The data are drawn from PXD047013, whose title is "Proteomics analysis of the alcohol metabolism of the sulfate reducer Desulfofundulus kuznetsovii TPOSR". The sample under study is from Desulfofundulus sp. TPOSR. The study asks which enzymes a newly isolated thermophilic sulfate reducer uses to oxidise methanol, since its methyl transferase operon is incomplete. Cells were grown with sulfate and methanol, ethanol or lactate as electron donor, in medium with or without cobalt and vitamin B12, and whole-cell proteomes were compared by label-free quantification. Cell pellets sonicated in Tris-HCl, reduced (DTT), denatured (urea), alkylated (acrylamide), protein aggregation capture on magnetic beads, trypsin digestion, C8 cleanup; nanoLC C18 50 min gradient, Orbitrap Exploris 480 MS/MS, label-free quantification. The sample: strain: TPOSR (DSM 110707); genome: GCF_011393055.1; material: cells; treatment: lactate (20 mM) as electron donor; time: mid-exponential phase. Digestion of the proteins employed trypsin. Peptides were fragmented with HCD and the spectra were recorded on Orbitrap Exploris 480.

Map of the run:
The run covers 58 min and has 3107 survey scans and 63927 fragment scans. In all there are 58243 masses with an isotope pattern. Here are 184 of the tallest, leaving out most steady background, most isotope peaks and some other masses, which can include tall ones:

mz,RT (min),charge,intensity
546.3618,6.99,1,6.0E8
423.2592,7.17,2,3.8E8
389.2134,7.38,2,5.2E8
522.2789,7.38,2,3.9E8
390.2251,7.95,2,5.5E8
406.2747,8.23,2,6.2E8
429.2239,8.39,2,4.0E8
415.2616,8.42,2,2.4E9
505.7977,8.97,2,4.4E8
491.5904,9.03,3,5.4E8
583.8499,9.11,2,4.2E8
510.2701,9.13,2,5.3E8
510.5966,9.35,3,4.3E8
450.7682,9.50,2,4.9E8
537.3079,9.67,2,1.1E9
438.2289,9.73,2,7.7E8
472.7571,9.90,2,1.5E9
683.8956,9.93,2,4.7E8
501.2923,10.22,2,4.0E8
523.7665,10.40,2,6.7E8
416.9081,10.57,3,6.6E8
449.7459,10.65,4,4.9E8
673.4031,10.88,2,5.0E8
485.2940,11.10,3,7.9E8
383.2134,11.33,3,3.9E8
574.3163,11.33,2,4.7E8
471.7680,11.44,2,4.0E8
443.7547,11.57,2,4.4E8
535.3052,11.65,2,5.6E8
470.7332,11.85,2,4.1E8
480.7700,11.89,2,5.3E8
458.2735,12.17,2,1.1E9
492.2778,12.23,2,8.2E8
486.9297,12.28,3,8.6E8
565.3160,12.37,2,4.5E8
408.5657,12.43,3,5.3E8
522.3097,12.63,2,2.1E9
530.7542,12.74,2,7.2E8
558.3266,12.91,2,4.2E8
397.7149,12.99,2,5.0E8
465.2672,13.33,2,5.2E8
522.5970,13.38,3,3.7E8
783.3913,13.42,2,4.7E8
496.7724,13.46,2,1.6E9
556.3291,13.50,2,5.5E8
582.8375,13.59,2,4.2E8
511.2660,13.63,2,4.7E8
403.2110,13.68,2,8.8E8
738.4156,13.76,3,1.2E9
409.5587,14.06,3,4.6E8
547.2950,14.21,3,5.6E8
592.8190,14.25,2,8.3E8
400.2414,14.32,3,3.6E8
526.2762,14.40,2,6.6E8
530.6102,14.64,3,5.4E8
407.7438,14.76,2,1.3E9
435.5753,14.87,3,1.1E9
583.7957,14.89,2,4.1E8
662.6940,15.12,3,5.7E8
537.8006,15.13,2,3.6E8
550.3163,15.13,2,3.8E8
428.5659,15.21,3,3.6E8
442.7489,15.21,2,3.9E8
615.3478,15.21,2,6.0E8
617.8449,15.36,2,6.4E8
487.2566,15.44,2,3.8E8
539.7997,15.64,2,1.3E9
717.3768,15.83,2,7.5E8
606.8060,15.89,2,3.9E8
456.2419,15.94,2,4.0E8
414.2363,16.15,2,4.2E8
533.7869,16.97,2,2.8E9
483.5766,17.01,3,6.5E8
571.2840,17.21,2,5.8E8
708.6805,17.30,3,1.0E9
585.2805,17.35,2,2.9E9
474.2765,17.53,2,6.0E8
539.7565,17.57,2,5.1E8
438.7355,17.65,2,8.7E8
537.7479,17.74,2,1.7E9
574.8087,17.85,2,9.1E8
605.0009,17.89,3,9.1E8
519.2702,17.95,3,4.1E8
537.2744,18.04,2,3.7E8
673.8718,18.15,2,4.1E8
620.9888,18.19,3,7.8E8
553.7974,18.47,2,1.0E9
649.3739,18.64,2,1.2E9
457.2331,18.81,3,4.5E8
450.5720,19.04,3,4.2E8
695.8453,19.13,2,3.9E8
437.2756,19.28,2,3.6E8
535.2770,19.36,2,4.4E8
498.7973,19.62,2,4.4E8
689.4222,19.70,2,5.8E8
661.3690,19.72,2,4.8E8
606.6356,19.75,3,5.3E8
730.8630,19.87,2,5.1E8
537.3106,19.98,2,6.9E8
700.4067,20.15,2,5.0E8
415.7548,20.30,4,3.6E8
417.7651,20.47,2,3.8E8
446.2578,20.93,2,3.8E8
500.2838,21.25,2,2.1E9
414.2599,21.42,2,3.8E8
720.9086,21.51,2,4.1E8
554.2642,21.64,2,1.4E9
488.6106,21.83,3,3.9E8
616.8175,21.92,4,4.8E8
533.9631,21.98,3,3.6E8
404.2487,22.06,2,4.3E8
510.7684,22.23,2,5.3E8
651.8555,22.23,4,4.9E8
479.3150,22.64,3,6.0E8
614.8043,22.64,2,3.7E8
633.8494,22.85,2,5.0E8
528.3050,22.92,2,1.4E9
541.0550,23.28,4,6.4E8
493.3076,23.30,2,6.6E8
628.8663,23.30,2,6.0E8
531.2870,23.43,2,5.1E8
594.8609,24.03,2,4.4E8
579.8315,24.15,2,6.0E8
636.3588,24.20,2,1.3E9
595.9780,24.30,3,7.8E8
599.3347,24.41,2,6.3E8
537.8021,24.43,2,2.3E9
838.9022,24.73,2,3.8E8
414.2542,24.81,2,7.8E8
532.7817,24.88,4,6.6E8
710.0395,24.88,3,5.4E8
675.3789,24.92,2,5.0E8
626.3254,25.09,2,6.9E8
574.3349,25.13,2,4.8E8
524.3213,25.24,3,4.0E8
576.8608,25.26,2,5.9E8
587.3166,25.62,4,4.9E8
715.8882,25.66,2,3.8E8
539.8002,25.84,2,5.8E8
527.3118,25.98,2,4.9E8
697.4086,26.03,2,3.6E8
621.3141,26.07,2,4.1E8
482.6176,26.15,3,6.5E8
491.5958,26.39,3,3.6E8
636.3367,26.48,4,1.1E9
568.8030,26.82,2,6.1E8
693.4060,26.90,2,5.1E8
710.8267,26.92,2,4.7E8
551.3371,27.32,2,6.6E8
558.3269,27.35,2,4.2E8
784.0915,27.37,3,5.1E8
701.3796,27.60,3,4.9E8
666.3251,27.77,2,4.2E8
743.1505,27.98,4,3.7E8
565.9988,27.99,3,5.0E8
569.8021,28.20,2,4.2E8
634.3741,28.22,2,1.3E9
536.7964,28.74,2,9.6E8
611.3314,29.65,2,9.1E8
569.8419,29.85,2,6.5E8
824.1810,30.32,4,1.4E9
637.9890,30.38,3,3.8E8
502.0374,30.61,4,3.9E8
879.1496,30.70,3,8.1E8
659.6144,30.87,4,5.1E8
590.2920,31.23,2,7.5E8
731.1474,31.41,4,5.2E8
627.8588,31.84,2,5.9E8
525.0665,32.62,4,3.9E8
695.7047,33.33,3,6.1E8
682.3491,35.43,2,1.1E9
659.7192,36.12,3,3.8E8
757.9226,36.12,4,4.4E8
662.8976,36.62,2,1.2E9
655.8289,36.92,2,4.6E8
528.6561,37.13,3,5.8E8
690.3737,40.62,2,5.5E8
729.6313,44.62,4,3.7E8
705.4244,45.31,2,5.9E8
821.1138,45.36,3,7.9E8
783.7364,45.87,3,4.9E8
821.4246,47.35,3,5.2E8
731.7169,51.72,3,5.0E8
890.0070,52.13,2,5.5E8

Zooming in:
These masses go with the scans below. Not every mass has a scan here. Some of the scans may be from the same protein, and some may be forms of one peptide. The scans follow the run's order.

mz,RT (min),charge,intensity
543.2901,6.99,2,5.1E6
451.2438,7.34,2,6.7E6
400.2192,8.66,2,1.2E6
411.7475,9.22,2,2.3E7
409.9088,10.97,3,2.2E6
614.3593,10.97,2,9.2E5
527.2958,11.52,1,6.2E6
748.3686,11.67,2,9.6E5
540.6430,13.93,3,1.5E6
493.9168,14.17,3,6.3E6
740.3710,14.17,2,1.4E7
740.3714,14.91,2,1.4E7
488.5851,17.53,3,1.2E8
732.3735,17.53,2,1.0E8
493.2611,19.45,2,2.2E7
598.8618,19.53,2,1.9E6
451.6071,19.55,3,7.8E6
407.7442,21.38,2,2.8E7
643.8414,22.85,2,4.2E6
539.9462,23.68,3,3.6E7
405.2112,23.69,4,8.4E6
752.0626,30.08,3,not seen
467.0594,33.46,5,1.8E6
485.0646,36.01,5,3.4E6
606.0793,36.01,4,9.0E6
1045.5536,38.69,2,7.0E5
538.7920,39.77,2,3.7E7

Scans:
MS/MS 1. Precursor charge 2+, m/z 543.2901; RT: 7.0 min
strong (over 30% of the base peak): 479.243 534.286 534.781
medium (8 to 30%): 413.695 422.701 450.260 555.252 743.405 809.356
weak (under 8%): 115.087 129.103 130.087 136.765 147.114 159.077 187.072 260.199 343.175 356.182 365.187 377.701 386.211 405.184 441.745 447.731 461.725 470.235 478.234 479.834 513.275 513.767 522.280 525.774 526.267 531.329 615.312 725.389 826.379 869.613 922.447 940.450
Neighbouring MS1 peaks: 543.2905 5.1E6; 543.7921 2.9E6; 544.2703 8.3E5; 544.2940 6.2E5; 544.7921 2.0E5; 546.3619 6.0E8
Candidate: GERPDRDLK
Estimated probability: 99%
Identified fragments:
- y1, 147.114
- y2, 260.199
- y4, 531.329
- y6, 743.405
- y7^2+, 450.260
- b2, 187.072
- b3, 343.175
- b5, 555.252
- b6^2+, 356.182
- b7, 826.379
- b7^2+, 413.695
- b8^2+, 470.235
- y1-H2O, 129.103
- y1-NH3, 130.087
- y6-H2O, 725.389
- y7-NH3^2+, 441.745
- b7-NH3, 809.356
- b7-NH3^2+, 405.184
- b8-NH3, 922.447
- b8-NH3^2+, 461.725
- a2, 159.077
- precursor-H2O^2+, 534.286
- precursor-NH3^2+, 534.781

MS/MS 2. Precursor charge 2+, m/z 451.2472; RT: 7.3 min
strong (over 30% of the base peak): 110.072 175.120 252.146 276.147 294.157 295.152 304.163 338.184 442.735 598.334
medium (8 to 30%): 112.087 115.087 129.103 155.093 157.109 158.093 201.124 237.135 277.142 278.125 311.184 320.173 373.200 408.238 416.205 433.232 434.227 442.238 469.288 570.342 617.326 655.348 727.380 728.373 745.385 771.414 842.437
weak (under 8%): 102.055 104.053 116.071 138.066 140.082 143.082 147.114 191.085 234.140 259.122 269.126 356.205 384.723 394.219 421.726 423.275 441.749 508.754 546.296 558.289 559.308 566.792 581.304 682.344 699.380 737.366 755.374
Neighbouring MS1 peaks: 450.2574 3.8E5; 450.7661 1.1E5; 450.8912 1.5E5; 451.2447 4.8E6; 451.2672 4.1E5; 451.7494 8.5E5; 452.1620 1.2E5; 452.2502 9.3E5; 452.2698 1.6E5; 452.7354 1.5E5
Candidate: RQALEER
Estimated probability: 99%
Identified fragments:
- y1, 175.120
- y2, 304.163
- y4, 546.296
- y5, 617.326
- y6, 745.385
- y6^2+, 373.200
- b3, 356.205
- b4, 469.288
- b5, 598.334
- b6, 727.380
- y1-H2O, 157.109
- y1-NH3, 158.093
- b5-NH3, 581.304
- a5, 570.342
- a6, 699.380
- precursor-H2O^2+, 442.238
- precursor-NH3^2+, 442.735
- immonium E, 102.055
- immonium R-NH3, 112.087

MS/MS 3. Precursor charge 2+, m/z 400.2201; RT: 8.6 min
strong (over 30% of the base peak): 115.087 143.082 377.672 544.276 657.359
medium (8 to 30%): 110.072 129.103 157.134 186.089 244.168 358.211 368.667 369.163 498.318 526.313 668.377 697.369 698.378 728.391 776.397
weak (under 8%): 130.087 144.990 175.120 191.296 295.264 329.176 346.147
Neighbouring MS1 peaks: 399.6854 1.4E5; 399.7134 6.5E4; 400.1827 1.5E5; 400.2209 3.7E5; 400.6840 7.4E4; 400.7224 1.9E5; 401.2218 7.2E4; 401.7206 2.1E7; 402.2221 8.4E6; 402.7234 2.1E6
Candidate: AALGENPK
Estimated probability: 99%
Identified fragments:
- y2, 244.168
- y3, 358.211
- y5, 544.276
- y6, 657.359
- y7, 728.391
- b2, 143.082
- y1-H2O, 129.103
- y1-NH3, 130.087
- a2, 115.087

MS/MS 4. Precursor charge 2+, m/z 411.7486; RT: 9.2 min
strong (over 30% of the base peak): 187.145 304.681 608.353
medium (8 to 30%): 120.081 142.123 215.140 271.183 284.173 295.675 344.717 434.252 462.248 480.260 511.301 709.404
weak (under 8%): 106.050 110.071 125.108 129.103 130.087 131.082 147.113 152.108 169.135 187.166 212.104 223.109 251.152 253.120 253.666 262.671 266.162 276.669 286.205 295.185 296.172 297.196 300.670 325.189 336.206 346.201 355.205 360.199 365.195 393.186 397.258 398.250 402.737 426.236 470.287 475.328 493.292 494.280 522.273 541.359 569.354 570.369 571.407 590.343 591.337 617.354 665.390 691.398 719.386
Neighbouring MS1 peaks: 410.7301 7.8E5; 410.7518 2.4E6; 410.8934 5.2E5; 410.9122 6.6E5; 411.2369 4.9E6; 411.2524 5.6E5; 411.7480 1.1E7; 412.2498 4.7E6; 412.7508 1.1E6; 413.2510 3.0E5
Candidate: ITPNIHK
Estimated probability: 99%
Identified fragments:
- y1, 147.113
- y2, 284.173
- y3, 397.258
- y4, 511.301
- y5, 608.353
- y5^2+, 304.681
- y6, 709.404
- y6^2+, 355.205
- b2, 215.140
- b4, 426.236
- y1-H2O, 129.103
- y1-NH3, 130.087
- y2-H2O, 266.162
- y4-H2O, 493.292
- y6-H2O, 691.398
- y6-H2O^2+, 346.201
- a2, 187.145
- PN internal, 212.104
- IH internal, 251.152
- PNI internal, 325.189
- NIH internal, 365.195
- PNIH internal, 462.248
- immonium H, 110.071

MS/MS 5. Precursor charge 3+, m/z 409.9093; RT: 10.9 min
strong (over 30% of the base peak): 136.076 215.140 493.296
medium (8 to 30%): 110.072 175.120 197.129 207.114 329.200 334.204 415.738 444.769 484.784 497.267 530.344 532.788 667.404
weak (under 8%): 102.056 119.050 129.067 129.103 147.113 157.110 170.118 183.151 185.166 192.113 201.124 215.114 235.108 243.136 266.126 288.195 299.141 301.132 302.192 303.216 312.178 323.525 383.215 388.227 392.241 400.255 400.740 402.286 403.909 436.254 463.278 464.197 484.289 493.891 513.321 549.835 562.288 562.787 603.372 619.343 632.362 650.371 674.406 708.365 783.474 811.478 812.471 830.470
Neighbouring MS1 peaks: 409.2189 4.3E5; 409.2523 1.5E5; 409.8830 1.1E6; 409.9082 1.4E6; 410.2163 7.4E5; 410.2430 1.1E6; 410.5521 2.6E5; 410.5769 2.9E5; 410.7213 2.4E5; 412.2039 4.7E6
Candidate: EIPLRVHAHR
Estimated probability: 99%
Identified fragments:
- y1, 175.120
- y2, 312.178
- y3, 383.215
- y3^2+, 192.113
- y5, 619.343
- y6^2+, 388.227
- y7^2+, 444.769
- y8^2+, 493.296
- y8^3+, 329.200
- y9^2+, 549.835
- b2, 243.136
- y1-H2O, 157.110
- y7-NH3^2+, 436.254
- y8-NH3^2+, 484.784
- a1, 102.056
- a2, 215.140
- precursor-H2O^3+, 403.909
- PLRVH internal, 603.372
- immonium H, 110.072

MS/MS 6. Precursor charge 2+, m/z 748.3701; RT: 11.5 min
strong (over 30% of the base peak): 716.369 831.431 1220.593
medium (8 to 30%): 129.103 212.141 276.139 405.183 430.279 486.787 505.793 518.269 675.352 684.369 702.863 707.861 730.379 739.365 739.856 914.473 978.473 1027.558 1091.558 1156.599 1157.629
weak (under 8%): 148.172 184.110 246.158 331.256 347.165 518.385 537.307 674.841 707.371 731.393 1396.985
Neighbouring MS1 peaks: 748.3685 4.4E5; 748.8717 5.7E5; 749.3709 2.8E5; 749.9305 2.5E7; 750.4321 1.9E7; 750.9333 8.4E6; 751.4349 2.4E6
Candidate: M[+15.9949]KELM[+15.9949]TGNEAIAR
Estimated probability: 99%
Identified fragments:
- y2, 246.158
- y4, 430.279
- y7, 730.379
- y8, 831.431
- y9, 978.473
- y10, 1091.558
- y11, 1220.593
- y12^2+, 674.841
- b2, 276.139
- b3, 405.183
- b4, 518.269
- y9-CH4SO, 914.473
- y10-CH4SO, 1027.558
- y11-CH4SO, 1156.599
- b2-CH4SO, 212.141
- precursor-CH4SO^2+, 716.369
- precursor-H2O^2+, 739.365
- precursor-NH3^2+, 739.856

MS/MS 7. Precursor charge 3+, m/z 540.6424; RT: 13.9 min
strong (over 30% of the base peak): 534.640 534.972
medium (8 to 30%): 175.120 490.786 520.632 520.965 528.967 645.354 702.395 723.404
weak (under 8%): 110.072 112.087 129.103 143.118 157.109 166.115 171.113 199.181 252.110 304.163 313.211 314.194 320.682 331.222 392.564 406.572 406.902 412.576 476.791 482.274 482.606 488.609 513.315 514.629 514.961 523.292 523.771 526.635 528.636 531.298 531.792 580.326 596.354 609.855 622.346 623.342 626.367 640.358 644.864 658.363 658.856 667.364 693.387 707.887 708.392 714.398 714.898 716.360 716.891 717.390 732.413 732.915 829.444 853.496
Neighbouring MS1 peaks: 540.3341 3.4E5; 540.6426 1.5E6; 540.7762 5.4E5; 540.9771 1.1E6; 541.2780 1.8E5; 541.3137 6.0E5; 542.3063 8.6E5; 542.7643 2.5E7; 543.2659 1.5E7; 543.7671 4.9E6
Candidate: not identified

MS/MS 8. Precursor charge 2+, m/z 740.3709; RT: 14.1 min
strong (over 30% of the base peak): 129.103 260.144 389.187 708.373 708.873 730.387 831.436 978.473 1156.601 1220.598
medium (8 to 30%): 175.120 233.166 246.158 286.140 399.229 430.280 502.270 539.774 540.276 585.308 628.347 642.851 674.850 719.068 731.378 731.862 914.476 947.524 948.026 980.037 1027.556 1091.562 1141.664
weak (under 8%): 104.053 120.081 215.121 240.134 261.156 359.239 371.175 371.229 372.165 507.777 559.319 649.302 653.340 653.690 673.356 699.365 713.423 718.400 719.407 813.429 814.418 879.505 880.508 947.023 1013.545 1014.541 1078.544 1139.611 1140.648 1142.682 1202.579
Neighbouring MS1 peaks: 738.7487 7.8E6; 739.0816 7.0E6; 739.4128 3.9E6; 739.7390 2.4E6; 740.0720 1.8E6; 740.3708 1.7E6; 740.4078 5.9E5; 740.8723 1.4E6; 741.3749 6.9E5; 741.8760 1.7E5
Compared with scan 6, the neutral mass is about 16.00 Da lighter. Recurring here: that scan's y2, y4, y7, y8, y9, y10, y11 and y12^2+. Moved by the same mass: scan 6's b2 to 260.144, b3 to 389.187, b4 to 502.270.
Candidate: MKELM[+15.9949]TGNEAIAR
Estimated probability: 99%
Identified fragments:
- y1, 175.120
- y2, 246.158
- y3, 359.239
- y4, 430.280
- y5, 559.319
- y6, 673.356
- y7, 730.387
- y8, 831.436
- y9, 978.473
- y10, 1091.562
- y11, 1220.598
- y12^2+, 674.850
- b2, 260.144
- b3, 389.187
- b4, 502.270
- b5, 649.302
- y8-H2O, 813.429
- y8-NH3, 814.418
- y9-CH4SO, 914.476
- y10-CH4SO, 1027.556
- y11-CH4SO, 1156.601
- y11-H2O, 1202.579
- y12-CH4SO^2+, 642.851
- b3-H2O, 371.175
- b3-NH3, 372.165
- b5-CH4SO, 585.308
- precursor-CH4SO^2+, 708.373
- precursor-NH3^2+, 731.862
- KEL internal, 371.229
- immonium M, 104.053
- precursor-CH4SO^2+ isotope, 708.873

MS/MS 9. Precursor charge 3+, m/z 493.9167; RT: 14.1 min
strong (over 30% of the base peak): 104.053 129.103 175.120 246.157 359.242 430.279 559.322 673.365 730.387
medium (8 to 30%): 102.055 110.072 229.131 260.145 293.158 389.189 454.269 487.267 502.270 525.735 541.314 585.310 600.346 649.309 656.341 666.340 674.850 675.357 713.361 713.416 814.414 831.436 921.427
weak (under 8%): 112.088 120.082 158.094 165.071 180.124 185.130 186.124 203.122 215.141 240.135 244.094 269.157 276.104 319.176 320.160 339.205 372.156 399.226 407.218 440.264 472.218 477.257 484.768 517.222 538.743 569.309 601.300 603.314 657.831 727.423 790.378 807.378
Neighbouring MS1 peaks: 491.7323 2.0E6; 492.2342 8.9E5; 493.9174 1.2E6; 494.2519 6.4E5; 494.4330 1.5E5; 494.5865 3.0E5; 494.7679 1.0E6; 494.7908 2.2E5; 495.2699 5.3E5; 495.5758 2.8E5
Same neutral mass as scan 8, in a different charge state and at about the same time. Shared peaks include that scan's y2, y3, y4, y5, y6, y7, y8 and y12^2+.
Candidate: MKELM[+15.9949]TGNEAIAR
Estimated probability: 99%
Identified fragments:
- y1, 175.120
- y2, 246.157
- y3, 359.242
- y3^2+, 180.124
- y4, 430.279
- y5, 559.322
- y6, 673.365
- y7, 730.387
- y8, 831.436
- y12^2+, 674.850
- b2, 260.145
- b3, 389.189
- b4, 502.270
- b5, 649.309
- b7, 807.378
- b8, 921.427
- b9^2+, 525.735
- y1-NH3, 158.094
- y2-NH3, 229.131
- y5-H2O, 541.314
- y6-NH3, 656.341
- y7-NH3, 713.361
- y8-NH3, 814.414
- y8-H2O^2+, 407.218
- y12-NH3^2+, 666.340
- b3-NH3, 372.156
- b5-CH4SO, 585.310
- b9-NH3^2+, 517.222
- AI internal, 185.130
- NE internal, 244.094
- immonium E, 102.055
- immonium M, 104.053
- immonium R-NH3, 112.088
- y12^2+ isotope, 675.357

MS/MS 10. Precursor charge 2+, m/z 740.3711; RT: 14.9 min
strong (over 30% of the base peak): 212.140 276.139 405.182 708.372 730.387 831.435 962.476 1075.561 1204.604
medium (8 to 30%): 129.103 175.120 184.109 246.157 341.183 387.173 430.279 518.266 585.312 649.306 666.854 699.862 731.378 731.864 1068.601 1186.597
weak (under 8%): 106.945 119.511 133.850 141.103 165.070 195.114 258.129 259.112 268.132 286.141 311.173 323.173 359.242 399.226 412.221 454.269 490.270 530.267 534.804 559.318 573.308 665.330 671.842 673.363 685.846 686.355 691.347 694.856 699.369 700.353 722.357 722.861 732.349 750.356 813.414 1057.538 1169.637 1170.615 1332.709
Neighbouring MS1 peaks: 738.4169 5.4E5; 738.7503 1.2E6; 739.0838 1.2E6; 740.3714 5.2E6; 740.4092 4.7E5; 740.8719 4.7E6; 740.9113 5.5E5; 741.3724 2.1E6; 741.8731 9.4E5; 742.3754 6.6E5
Same precursor as scan 8. A modification may sit on another residue here, which would move the fragments between the two sites. Recurring here: scan 8's y1, y2, y3, y4, y5, y6, y7 and y8.
Candidate: M[+15.9949]KELMTGNEAIAR
Estimated probability: 99%
Identified fragments:
- y1, 175.120
- y2, 246.157
- y3, 359.242
- y4, 430.279
- y5, 559.318
- y6, 673.363
- y7, 730.387
- y8, 831.435
- y9, 962.476
- y10, 1075.561
- y11, 1204.604
- y12, 1332.709
- y12^2+, 666.854
- b2, 276.139
- b3, 405.182
- b4, 518.266
- b5, 649.306
- b6, 750.356
- y11-H2O, 1186.597
- b2-CH4SO, 212.140
- b2-H2O, 258.129
- b2-NH3, 259.112
- b3-CH4SO, 341.183
- b3-H2O, 387.173
- b4-CH4SO, 454.269
- b5-CH4SO, 585.312
- b6-CH4SO, 686.355
- b6-H2O, 732.349
- a4, 490.270
- a6, 722.357
- precursor-CH4SO^2+, 708.372
- precursor-NH3^2+, 731.864

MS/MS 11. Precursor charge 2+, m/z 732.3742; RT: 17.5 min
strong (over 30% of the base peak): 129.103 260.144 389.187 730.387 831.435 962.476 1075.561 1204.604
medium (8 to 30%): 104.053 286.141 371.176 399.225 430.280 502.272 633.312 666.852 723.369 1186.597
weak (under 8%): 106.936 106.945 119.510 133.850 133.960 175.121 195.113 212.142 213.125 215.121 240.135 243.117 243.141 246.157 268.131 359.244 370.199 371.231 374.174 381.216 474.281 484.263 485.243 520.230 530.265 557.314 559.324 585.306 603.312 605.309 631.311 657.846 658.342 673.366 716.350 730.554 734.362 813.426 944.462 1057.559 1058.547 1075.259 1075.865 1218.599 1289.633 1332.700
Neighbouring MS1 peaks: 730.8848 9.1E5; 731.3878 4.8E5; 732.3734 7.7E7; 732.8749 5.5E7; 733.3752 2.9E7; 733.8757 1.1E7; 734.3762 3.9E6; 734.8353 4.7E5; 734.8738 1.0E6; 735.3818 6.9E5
Relative to scan 8, this peptide measures about 15.99 Da lighter. Shared peaks include scan 8's y1, y2, y3, y4, y5, y6, y7 and y8. Shifted by that mass, divided by the ion's charge: that scan's b5 to 633.312, y9 to 962.476, y10 to 1075.561, y11 to 1204.604, y12^2+ to 666.852.
Candidate: MKELMTGNEAIAR
Estimated probability: 99%
Identified fragments:
- y1, 175.121
- y2, 246.157
- y3, 359.244
- y4, 430.280
- y5, 559.324
- y6, 673.366
- y7, 730.387
- y8, 831.435
- y9, 962.476
- y10, 1075.561
- y11, 1204.604
- y12, 1332.700
- y12^2+, 666.852
- b2, 260.144
- b3, 389.187
- b4, 502.272
- b5, 633.312
- b6, 734.362
- b11, 1218.599
- b12, 1289.633
- y8-H2O, 813.426
- y9-H2O, 944.462
- y10-H2O, 1057.559
- y11-H2O, 1186.597
- y12-H2O^2+, 657.846
- y12-NH3^2+, 658.342
- b2-NH3, 243.117
- b3-H2O, 371.176
- b4-H2O, 484.263
- b4-NH3, 485.243
- b6-H2O, 716.350
- precursor-H2O^2+, 723.369
- KEL internal, 371.231
- ELM internal, 374.174
- immonium M, 104.053

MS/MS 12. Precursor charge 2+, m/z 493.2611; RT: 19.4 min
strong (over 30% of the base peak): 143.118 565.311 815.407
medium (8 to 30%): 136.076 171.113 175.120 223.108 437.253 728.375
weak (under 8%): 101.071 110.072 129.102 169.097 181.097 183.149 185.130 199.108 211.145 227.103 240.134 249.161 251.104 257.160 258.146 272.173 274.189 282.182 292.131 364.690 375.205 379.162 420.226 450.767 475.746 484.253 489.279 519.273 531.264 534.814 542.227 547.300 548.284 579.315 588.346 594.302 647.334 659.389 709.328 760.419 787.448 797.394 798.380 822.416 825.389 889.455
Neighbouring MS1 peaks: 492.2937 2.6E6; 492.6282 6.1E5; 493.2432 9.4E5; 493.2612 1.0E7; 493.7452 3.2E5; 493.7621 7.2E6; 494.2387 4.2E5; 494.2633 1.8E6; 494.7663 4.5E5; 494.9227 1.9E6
Candidate: GISYQYVR
Estimated probability: 99%
Identified fragments:
- y1, 175.120
- y2, 274.189
- y3, 437.253
- y4, 565.311
- y5, 728.375
- y5^2+, 364.690
- y6, 815.407
- b2, 171.113
- b3, 258.146
- y2-NH3, 257.160
- y3-NH3, 420.226
- y4-H2O, 547.300
- y4-NH3, 548.284
- y6-H2O, 797.394
- y6-NH3, 798.380
- b3-H2O, 240.134
- a2, 143.118
- precursor-H2O^2+, 484.253
- SY-CO internal, 223.108
- SY internal, 251.104
- YQ internal, 292.131
- SYQ internal, 379.162
- SYQY internal, 542.227
- immonium Q, 101.071
- immonium Y, 136.076

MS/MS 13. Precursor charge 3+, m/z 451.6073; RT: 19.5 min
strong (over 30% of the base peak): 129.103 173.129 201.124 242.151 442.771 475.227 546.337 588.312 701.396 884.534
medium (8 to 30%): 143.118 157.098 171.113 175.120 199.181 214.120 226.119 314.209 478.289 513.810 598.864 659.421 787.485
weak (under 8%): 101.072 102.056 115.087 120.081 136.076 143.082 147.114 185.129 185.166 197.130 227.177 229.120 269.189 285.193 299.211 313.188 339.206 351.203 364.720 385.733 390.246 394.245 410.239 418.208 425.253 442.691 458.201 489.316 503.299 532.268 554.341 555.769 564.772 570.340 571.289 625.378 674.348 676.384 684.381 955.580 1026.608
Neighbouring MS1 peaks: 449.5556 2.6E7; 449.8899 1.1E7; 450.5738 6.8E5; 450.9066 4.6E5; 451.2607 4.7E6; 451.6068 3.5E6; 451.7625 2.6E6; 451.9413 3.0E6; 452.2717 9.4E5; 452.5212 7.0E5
Candidate: GVGLAAPQIGVSKR
Estimated probability: 99%
Identified fragments:
- y1, 175.120
- y3, 390.246
- y4, 489.316
- y5, 546.337
- y6, 659.421
- y7, 787.485
- y7^2+, 394.245
- y8, 884.534
- y8^2+, 442.771
- y9, 955.580
- y9^2+, 478.289
- y10, 1026.608
- y10^2+, 513.810
- y12^2+, 598.864
- b2, 157.098
- b3, 214.120
- y7-NH3^2+, 385.733
- b8-H2O, 676.384
- a2, 129.103
- AA-CO internal, 115.087
- AA internal, 143.082
- GL-CO internal, 143.118
- GL internal, 171.113
- LA internal, 185.129
- PQ internal, 226.119
- QI internal, 242.151
- GLAA internal, 313.188
- PQI internal, 339.206
- APQI internal, 410.239
- immonium Q, 101.072

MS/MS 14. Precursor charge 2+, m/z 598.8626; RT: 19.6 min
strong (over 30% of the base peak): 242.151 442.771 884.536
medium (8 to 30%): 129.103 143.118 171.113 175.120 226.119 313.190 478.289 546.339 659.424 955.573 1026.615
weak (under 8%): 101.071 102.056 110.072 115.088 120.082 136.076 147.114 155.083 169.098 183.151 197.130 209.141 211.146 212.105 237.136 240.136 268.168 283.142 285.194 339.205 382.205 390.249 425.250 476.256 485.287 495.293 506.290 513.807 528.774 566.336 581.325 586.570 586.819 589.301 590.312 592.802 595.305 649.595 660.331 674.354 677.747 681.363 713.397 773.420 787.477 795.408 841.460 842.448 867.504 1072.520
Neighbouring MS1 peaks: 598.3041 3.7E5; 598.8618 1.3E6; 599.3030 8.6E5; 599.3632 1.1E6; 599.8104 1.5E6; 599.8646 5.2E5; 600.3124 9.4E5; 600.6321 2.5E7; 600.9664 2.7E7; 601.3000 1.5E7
Compared with scan 13, this peptide measures about 156.09 Da lighter. The two peak together, so the shorter may have broken off the longer in the ion source. Shared peaks include scan 13's y6, y7, y8, y8^2+, y9, y9^2+, y10 and y10^2+.
Candidate: GLAAPQIGVSKR
Estimated probability: 99%
Identified fragments:
- y1, 175.120
- y3, 390.249
- y5, 546.339
- y6, 659.424
- y7, 787.477
- y8, 884.536
- y8^2+, 442.771
- y9, 955.573
- y9^2+, 478.289
- y10, 1026.615
- y10^2+, 513.807
- b2, 171.113
- b3, 242.151
- b4, 313.190
- y8-NH3, 867.504
- a2, 143.118
- a4, 285.194
- AP internal, 169.098
- PQ internal, 226.119
- AAP internal, 240.136
- PQI internal, 339.205
- PQIGV internal, 495.293
- immonium Q, 101.071

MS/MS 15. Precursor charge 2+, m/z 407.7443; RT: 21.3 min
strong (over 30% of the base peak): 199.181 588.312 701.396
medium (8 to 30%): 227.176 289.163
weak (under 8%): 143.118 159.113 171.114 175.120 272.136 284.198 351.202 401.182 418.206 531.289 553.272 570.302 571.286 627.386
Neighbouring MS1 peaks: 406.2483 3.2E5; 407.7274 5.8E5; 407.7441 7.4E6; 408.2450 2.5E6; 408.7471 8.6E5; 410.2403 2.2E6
Candidate: ILGLENR
Estimated probability: 99%
Identified fragments:
- y1, 175.120
- y2, 289.163
- y3, 418.206
- y4, 531.289
- y5, 588.312
- y6, 701.396
- y6^2+, 351.202
- b2, 227.176
- b3, 284.198
- y2-NH3, 272.136
- y3-NH3, 401.182
- y5-H2O, 570.302
- y5-NH3, 571.286
- a2, 199.181
- LG-CO internal, 143.118
- LG internal, 171.114

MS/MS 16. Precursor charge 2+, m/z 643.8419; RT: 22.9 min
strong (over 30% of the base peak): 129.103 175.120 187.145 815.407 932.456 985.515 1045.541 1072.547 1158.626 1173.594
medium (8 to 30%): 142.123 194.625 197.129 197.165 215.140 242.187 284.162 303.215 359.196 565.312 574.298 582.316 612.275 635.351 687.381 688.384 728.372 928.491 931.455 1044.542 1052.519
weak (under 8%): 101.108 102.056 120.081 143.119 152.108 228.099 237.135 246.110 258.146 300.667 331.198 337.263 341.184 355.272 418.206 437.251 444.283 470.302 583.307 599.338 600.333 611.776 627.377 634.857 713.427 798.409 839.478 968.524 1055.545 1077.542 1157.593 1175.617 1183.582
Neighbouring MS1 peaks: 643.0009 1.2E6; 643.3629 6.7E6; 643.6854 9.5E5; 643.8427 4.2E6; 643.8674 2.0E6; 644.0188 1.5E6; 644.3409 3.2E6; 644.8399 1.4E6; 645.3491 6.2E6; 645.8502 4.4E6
Relative to scan 12, this peptide measures about 301.16 Da heavier. Shared peaks include that scan's y1, y3, y4, y5 and y6.
Candidate: ITSGISYQYVR
Estimated probability: 99%
Identified fragments:
- y1, 175.120
- y3, 437.251
- y4, 565.312
- y5, 728.372
- y6, 815.407
- y7, 928.491
- y8, 985.515
- y9, 1072.547
- y10, 1173.594
- b2, 215.140
- b4, 359.196
- b2-H2O, 197.129
- b3-H2O, 284.162
- b4-H2O, 341.184
- a2, 187.145
- a4, 331.198
- TSG-H2O internal, 228.099
- TSG internal, 246.110
- SGI internal, 258.146

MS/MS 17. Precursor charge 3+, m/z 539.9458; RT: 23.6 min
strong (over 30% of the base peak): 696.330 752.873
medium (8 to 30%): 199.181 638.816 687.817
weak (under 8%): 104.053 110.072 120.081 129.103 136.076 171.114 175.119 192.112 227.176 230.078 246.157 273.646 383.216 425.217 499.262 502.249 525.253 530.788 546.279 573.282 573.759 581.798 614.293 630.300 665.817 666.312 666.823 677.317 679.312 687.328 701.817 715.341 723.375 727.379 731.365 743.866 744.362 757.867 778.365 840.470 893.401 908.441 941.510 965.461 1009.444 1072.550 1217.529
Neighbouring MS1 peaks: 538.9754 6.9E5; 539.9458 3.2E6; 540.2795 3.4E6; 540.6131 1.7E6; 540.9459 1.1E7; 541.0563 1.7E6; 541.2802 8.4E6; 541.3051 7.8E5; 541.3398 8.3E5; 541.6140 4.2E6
Candidate: LLDNLRDTMYHAR
Estimated probability: 99%
Identified fragments:
- y1, 175.119
- y2, 246.157
- y3, 383.216
- y3^2+, 192.112
- y4, 546.279
- y4^2+, 273.646
- y5, 677.317
- y6, 778.365
- y7, 893.401
- y8^2+, 525.253
- y9^2+, 581.798
- y10^2+, 638.816
- y11^2+, 696.330
- y12^2+, 752.873
- y12^3+, 502.249
- b2, 227.176
- b7, 840.470
- b8, 941.510
- b9, 1072.550
- y9-NH3^2+, 573.282
- y10-NH3^2+, 630.300
- y11-H2O^2+, 687.328
- y11-NH3^2+, 687.817
- y12-H2O^2+, 743.866
- y12-NH3^2+, 744.362
- a2, 199.181
- DN internal, 230.078
- DNLR internal, 499.262
- immonium M, 104.053
- immonium H, 110.072
- immonium Y, 136.076

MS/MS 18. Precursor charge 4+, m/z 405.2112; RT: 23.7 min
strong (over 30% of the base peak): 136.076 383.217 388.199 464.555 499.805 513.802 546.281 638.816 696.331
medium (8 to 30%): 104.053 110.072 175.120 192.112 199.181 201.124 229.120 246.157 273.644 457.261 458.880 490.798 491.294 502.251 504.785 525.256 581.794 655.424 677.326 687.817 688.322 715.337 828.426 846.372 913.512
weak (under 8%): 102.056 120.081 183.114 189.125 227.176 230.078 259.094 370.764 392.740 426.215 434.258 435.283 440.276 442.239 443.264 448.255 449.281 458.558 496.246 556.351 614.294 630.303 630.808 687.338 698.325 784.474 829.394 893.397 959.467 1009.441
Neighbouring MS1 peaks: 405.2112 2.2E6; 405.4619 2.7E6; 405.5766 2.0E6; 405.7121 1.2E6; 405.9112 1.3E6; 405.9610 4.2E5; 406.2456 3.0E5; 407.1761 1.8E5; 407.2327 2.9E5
The same neutral mass as scan 17, at another charge and at about the same time. Recurring here: that scan's y4^2+, y5, y7, y8^2+, y9^2+, y10^2+, y11^2+ and y12^3+.
Candidate: LLDNLRDTMYHAR
Estimated probability: 99%
Identified fragments:
- y1, 175.120
- y2, 246.157
- y3, 383.217
- y3^2+, 192.112
- y4, 546.281
- y4^2+, 273.644
- y5, 677.326
- y7, 893.397
- y8^2+, 525.256
- y9^2+, 581.794
- y9^3+, 388.199
- y10^2+, 638.816
- y10^3+, 426.215
- y11^2+, 696.331
- y11^3+, 464.555
- y12^3+, 502.251
- b2, 227.176
- y10-NH3^2+, 630.303
- y11-NH3^2+, 687.817
- a2, 199.181
- LD-CO internal, 201.124
- LD internal, 229.120
- DN internal, 230.078
- immonium M, 104.053
- immonium H, 110.072
- immonium Y, 136.076
- y10-NH3^2+ isotope, 630.808
- y11-NH3^2+ isotope, 688.322

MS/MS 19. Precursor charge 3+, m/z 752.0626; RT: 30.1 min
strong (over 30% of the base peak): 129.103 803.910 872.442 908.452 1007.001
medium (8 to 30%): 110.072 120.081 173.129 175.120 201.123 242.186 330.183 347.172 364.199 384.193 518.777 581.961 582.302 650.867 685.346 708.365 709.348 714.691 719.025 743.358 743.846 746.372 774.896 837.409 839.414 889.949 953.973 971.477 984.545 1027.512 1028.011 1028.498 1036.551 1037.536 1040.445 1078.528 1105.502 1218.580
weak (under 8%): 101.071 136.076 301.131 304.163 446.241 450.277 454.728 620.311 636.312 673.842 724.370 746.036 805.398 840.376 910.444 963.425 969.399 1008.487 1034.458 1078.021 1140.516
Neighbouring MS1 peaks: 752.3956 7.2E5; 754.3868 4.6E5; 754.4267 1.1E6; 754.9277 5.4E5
Candidate: LKAYTETTPVNFISWGDRR
Estimated probability: 99%
Identified fragments:
- y1, 175.120
- y3, 446.241
- y8, 1036.551
- y8^2+, 518.777
- y11^2+, 673.842
- y12^2+, 724.370
- y13^2+, 774.896
- y14^2+, 839.414
- y15^2+, 889.949
- y16^2+, 971.477
- y17^2+, 1007.001
- b2, 242.186
- y7-NH3, 872.442
- b17-NH3^2+, 953.973
- precursor-NH3^3+, 746.372
- immonium F, 120.081
- immonium Y, 136.076

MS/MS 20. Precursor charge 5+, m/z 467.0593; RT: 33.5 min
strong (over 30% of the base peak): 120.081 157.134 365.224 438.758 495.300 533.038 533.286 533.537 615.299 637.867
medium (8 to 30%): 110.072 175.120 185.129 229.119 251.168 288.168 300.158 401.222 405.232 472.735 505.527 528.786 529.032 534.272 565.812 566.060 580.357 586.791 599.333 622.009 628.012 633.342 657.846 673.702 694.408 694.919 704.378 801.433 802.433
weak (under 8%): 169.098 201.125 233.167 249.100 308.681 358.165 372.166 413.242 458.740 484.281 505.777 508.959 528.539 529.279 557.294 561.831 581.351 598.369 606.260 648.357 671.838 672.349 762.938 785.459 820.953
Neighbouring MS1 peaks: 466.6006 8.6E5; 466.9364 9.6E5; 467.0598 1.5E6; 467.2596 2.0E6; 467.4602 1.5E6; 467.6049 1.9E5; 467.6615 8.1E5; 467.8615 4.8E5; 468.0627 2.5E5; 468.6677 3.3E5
Candidate: ALQHEIDHLDGILFIDRAVR
Estimated probability: 99%
Identified fragments:
- y1, 175.120
- y4^2+, 251.168
- y5^2+, 308.681
- y6^2+, 365.224
- y7^2+, 438.758
- y8^2+, 495.300
- y10^2+, 580.357
- y11^2+, 637.867
- y12^2+, 694.408
- y13^2+, 762.938
- y13^3+, 508.959
- y16^3+, 628.012
- y17^3+, 673.702
- b2, 185.129
- b8^2+, 472.735
- b9^2+, 529.279
- b10^2+, 586.791
- b11^2+, 615.299
- b12^2+, 671.838
- y5-NH3, 599.333
- a2, 157.134
- ID-CO internal, 201.125
- ID internal, 229.119
- EID internal, 358.165
- immonium H, 110.072
- immonium F, 120.081
Likely interfering peptide: AIVEALPAVEMVR (3+), giving y3 405.232, b4 413.242, b5 484.281, y4 534.272, y5 633.342, y6 704.378, y7 801.433

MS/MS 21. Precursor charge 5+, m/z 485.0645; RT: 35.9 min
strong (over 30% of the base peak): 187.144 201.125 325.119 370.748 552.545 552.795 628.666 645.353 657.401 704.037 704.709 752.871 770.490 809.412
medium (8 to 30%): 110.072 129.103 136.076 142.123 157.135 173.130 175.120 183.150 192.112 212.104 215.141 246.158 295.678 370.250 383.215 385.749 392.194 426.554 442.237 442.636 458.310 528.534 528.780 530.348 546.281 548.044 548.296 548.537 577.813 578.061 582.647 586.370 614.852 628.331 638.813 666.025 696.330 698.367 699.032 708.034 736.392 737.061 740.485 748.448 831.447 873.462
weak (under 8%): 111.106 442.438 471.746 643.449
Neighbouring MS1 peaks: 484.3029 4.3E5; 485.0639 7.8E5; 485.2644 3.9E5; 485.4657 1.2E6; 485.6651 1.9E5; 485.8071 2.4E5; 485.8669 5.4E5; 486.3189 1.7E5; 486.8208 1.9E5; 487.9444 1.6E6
Relative to scan 18, the neutral mass is about 803.47 Da heavier. Recurring here: that scan's y1, y2, y3, y3^2+, y4, y10^2+ and y11^2+.
Candidate: ITPNIHKLLDNLRDTMYHAR
Estimated probability: 99%
Identified fragments:
- y1, 175.120
- y2, 246.158
- y3, 383.215
- y3^2+, 192.112
- y4, 546.281
- y10^2+, 638.813
- y11^2+, 696.330
- y12^2+, 752.871
- y13^2+, 809.412
- y14^2+, 873.462
- y14^3+, 582.647
- y15^3+, 628.331
- y16^3+, 666.025
- y17^3+, 704.037
- y18^3+, 736.392
- y18^5+, 442.237
- b2, 215.141
- a2, 187.144
- immonium H, 110.072
- immonium Y, 136.076
- y18^5+ isotope, 442.438
- y18^5+ 2nd isotope, 442.636
- y15^3+ isotope, 628.666

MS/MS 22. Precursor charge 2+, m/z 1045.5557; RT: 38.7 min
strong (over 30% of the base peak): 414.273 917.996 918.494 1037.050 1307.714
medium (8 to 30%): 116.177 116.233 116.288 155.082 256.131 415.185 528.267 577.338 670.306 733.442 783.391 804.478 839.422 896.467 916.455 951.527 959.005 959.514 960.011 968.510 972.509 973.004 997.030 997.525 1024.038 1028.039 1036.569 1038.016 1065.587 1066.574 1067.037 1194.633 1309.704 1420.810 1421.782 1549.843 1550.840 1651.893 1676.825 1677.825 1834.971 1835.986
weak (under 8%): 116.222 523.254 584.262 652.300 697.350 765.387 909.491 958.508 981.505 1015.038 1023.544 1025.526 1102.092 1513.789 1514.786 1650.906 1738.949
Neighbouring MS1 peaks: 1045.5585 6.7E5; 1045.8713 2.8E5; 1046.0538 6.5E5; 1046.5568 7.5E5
Candidate: PGTPSTEILENFARYPGIK
Estimated probability: 99%
Identified fragments:
- y4, 414.273
- y5, 577.338
- y6, 733.442
- y7, 804.478
- y9, 1065.587
- y10, 1194.633
- y11, 1307.714
- y12, 1420.810
- y13, 1549.843
- y14, 1650.906
- y16, 1834.971
- y16^2+, 917.996
- y17^2+, 968.510
- y18^2+, 997.030
- b2, 155.082
- b3, 256.131
- b7, 670.306
- b8, 783.391
- b9, 896.467
- b10, 1025.526
- b14, 1513.789
- b15, 1676.825
- b18^2+, 972.509
- y16-NH3^2+, 909.491
- y17-H2O^2+, 959.514
- y17-NH3^2+, 960.011
- b6-H2O, 523.254
- b7-H2O, 652.300
- b8-H2O, 765.387
- a10, 997.525
- precursor-NH3^2+, 1037.050
- PSTE internal, 415.185
- PSTEI internal, 528.267
- y16^2+ isotope, 918.494
- b18^2+ isotope, 973.004
- b14 isotope, 1514.786
- y13 isotope, 1550.840
- b15 isotope, 1677.825
- y16 isotope, 1835.986

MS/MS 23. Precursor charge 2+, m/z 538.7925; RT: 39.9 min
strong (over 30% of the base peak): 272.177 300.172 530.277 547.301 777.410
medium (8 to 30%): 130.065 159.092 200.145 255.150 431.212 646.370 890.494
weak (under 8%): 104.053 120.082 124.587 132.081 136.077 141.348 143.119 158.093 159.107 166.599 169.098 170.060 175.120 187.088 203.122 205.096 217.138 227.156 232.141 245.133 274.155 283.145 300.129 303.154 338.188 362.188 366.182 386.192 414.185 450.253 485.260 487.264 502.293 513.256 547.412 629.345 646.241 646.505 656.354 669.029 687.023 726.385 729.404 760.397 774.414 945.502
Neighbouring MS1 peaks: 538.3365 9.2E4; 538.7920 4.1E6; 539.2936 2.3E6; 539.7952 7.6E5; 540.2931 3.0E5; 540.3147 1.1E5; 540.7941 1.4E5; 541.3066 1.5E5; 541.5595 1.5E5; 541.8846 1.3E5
Candidate: WLMVPAFGR
Estimated probability: 99%
Identified fragments:
- y1, 175.120
- y2, 232.141
- y4, 450.253
- y5, 547.301
- y5^2+, 274.155
- y6, 646.370
- y7, 777.410
- y8, 890.494
- b2, 300.172
- b3, 431.212
- b4, 530.277
- y1-NH3, 158.093
- y3-NH3, 362.188
- y6-NH3, 629.345
- a2, 272.177
- PA internal, 169.098
- FG internal, 205.096
- LM-CO internal, 217.138
- LM internal, 245.133
- immonium M, 104.053
- immonium F, 120.082
- immonium W, 159.092

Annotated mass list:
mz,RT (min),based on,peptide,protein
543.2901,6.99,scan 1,GERPDRDLK,Imidazolonepropionase (A0A1M6JLM3)
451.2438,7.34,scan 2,RQALEER,Indolepyruvate oxidoreductase subunit IorA (A0A1M6KAT7)
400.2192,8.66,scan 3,AALGENPK,Imidazolonepropionase (A0A1M6JLM3)
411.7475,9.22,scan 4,ITPNIHK,def
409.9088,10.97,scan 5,EIPLRVHAHR,Imidazolonepropionase (A0A1M6JLM3)
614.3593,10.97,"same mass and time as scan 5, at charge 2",EIPLRVHAHR,Imidazolonepropionase (A0A1M6JLM3)
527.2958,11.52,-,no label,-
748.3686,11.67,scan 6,M[+15.9949]KELM[+15.9949]TGNEAIAR,Indolepyruvate oxidoreductase subunit IorA (A0A1M6KAT7)
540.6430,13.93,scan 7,no label,-
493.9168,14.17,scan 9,MKELM[+15.9949]TGNEAIAR,Indolepyruvate oxidoreductase subunit IorA (A0A1M6KAT7)
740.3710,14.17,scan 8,MKELM[+15.9949]TGNEAIAR,Indolepyruvate oxidoreductase subunit IorA (A0A1M6KAT7)
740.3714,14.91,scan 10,M[+15.9949]KELMTGNEAIAR,Indolepyruvate oxidoreductase subunit IorA (A0A1M6KAT7)
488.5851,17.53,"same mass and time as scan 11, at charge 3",MKELMTGNEAIAR,Indolepyruvate oxidoreductase subunit IorA (A0A1M6KAT7)
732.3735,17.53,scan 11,MKELMTGNEAIAR,Indolepyruvate oxidoreductase subunit IorA (A0A1M6KAT7)
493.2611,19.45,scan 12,GISYQYVR,Indolepyruvate oxidoreductase subunit IorA (A0A1M6KAT7)
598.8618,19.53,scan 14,GLAAPQIGVSKR,def
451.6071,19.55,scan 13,GVGLAAPQIGVSKR,def
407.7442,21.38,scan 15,ILGLENR,Imidazolonepropionase (A0A1M6JLM3)
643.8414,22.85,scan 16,ITSGISYQYVR,Indolepyruvate oxidoreductase subunit IorA (A0A1M6KAT7)
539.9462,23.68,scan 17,LLDNLRDTMYHAR,def
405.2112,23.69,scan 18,LLDNLRDTMYHAR,def
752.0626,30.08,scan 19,LKAYTETTPVNFISWGDRR,Indolepyruvate oxidoreductase subunit IorA (A0A1M6KAT7)
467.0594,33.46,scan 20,ALQHEIDHLDGILFIDRAVR,def
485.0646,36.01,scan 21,ITPNIHKLLDNLRDTMYHAR,def
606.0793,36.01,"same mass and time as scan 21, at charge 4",ITPNIHKLLDNLRDTMYHAR,def
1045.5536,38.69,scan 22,PGTPSTEILENFARYPGIK,Indolepyruvate oxidoreductase subunit IorA (A0A1M6KAT7)
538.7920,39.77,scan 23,WLMVPAFGR,Indolepyruvate oxidoreductase subunit IorA (A0A1M6KAT7)

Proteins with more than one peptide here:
- Scans 1, 3, 5 and 15: 4 peptides of Imidazolonepropionase (SAMN02745219_02645, A0A1M6JLM3, Desulfofundulus thermosubterraneus). These scans cover residues 149-156, 198-206, 217-226 and 340-346 of its 388 residues.
- Scans 2, 6, 8, 9, 10, 11, 12, 16, 19, 22 and 23: 7 peptides of Indolepyruvate oxidoreductase subunit IorA (SAMN02745219_02830, A0A1M6KAT7, Desulfofundulus thermosubterraneus). These scans cover residues 1-13, 27-45, 189-197, 200-206, 210-228 and 232-242 of its 597 residues.
- Scans 4, 13, 14, 17, 18, 20 and 21: 6 peptides of Peptide deformylase (def, A0A1M6BPS5, Desulfofundulus thermosubterraneus). These scans cover residues 24-57 and 127-146 of its 154 residues.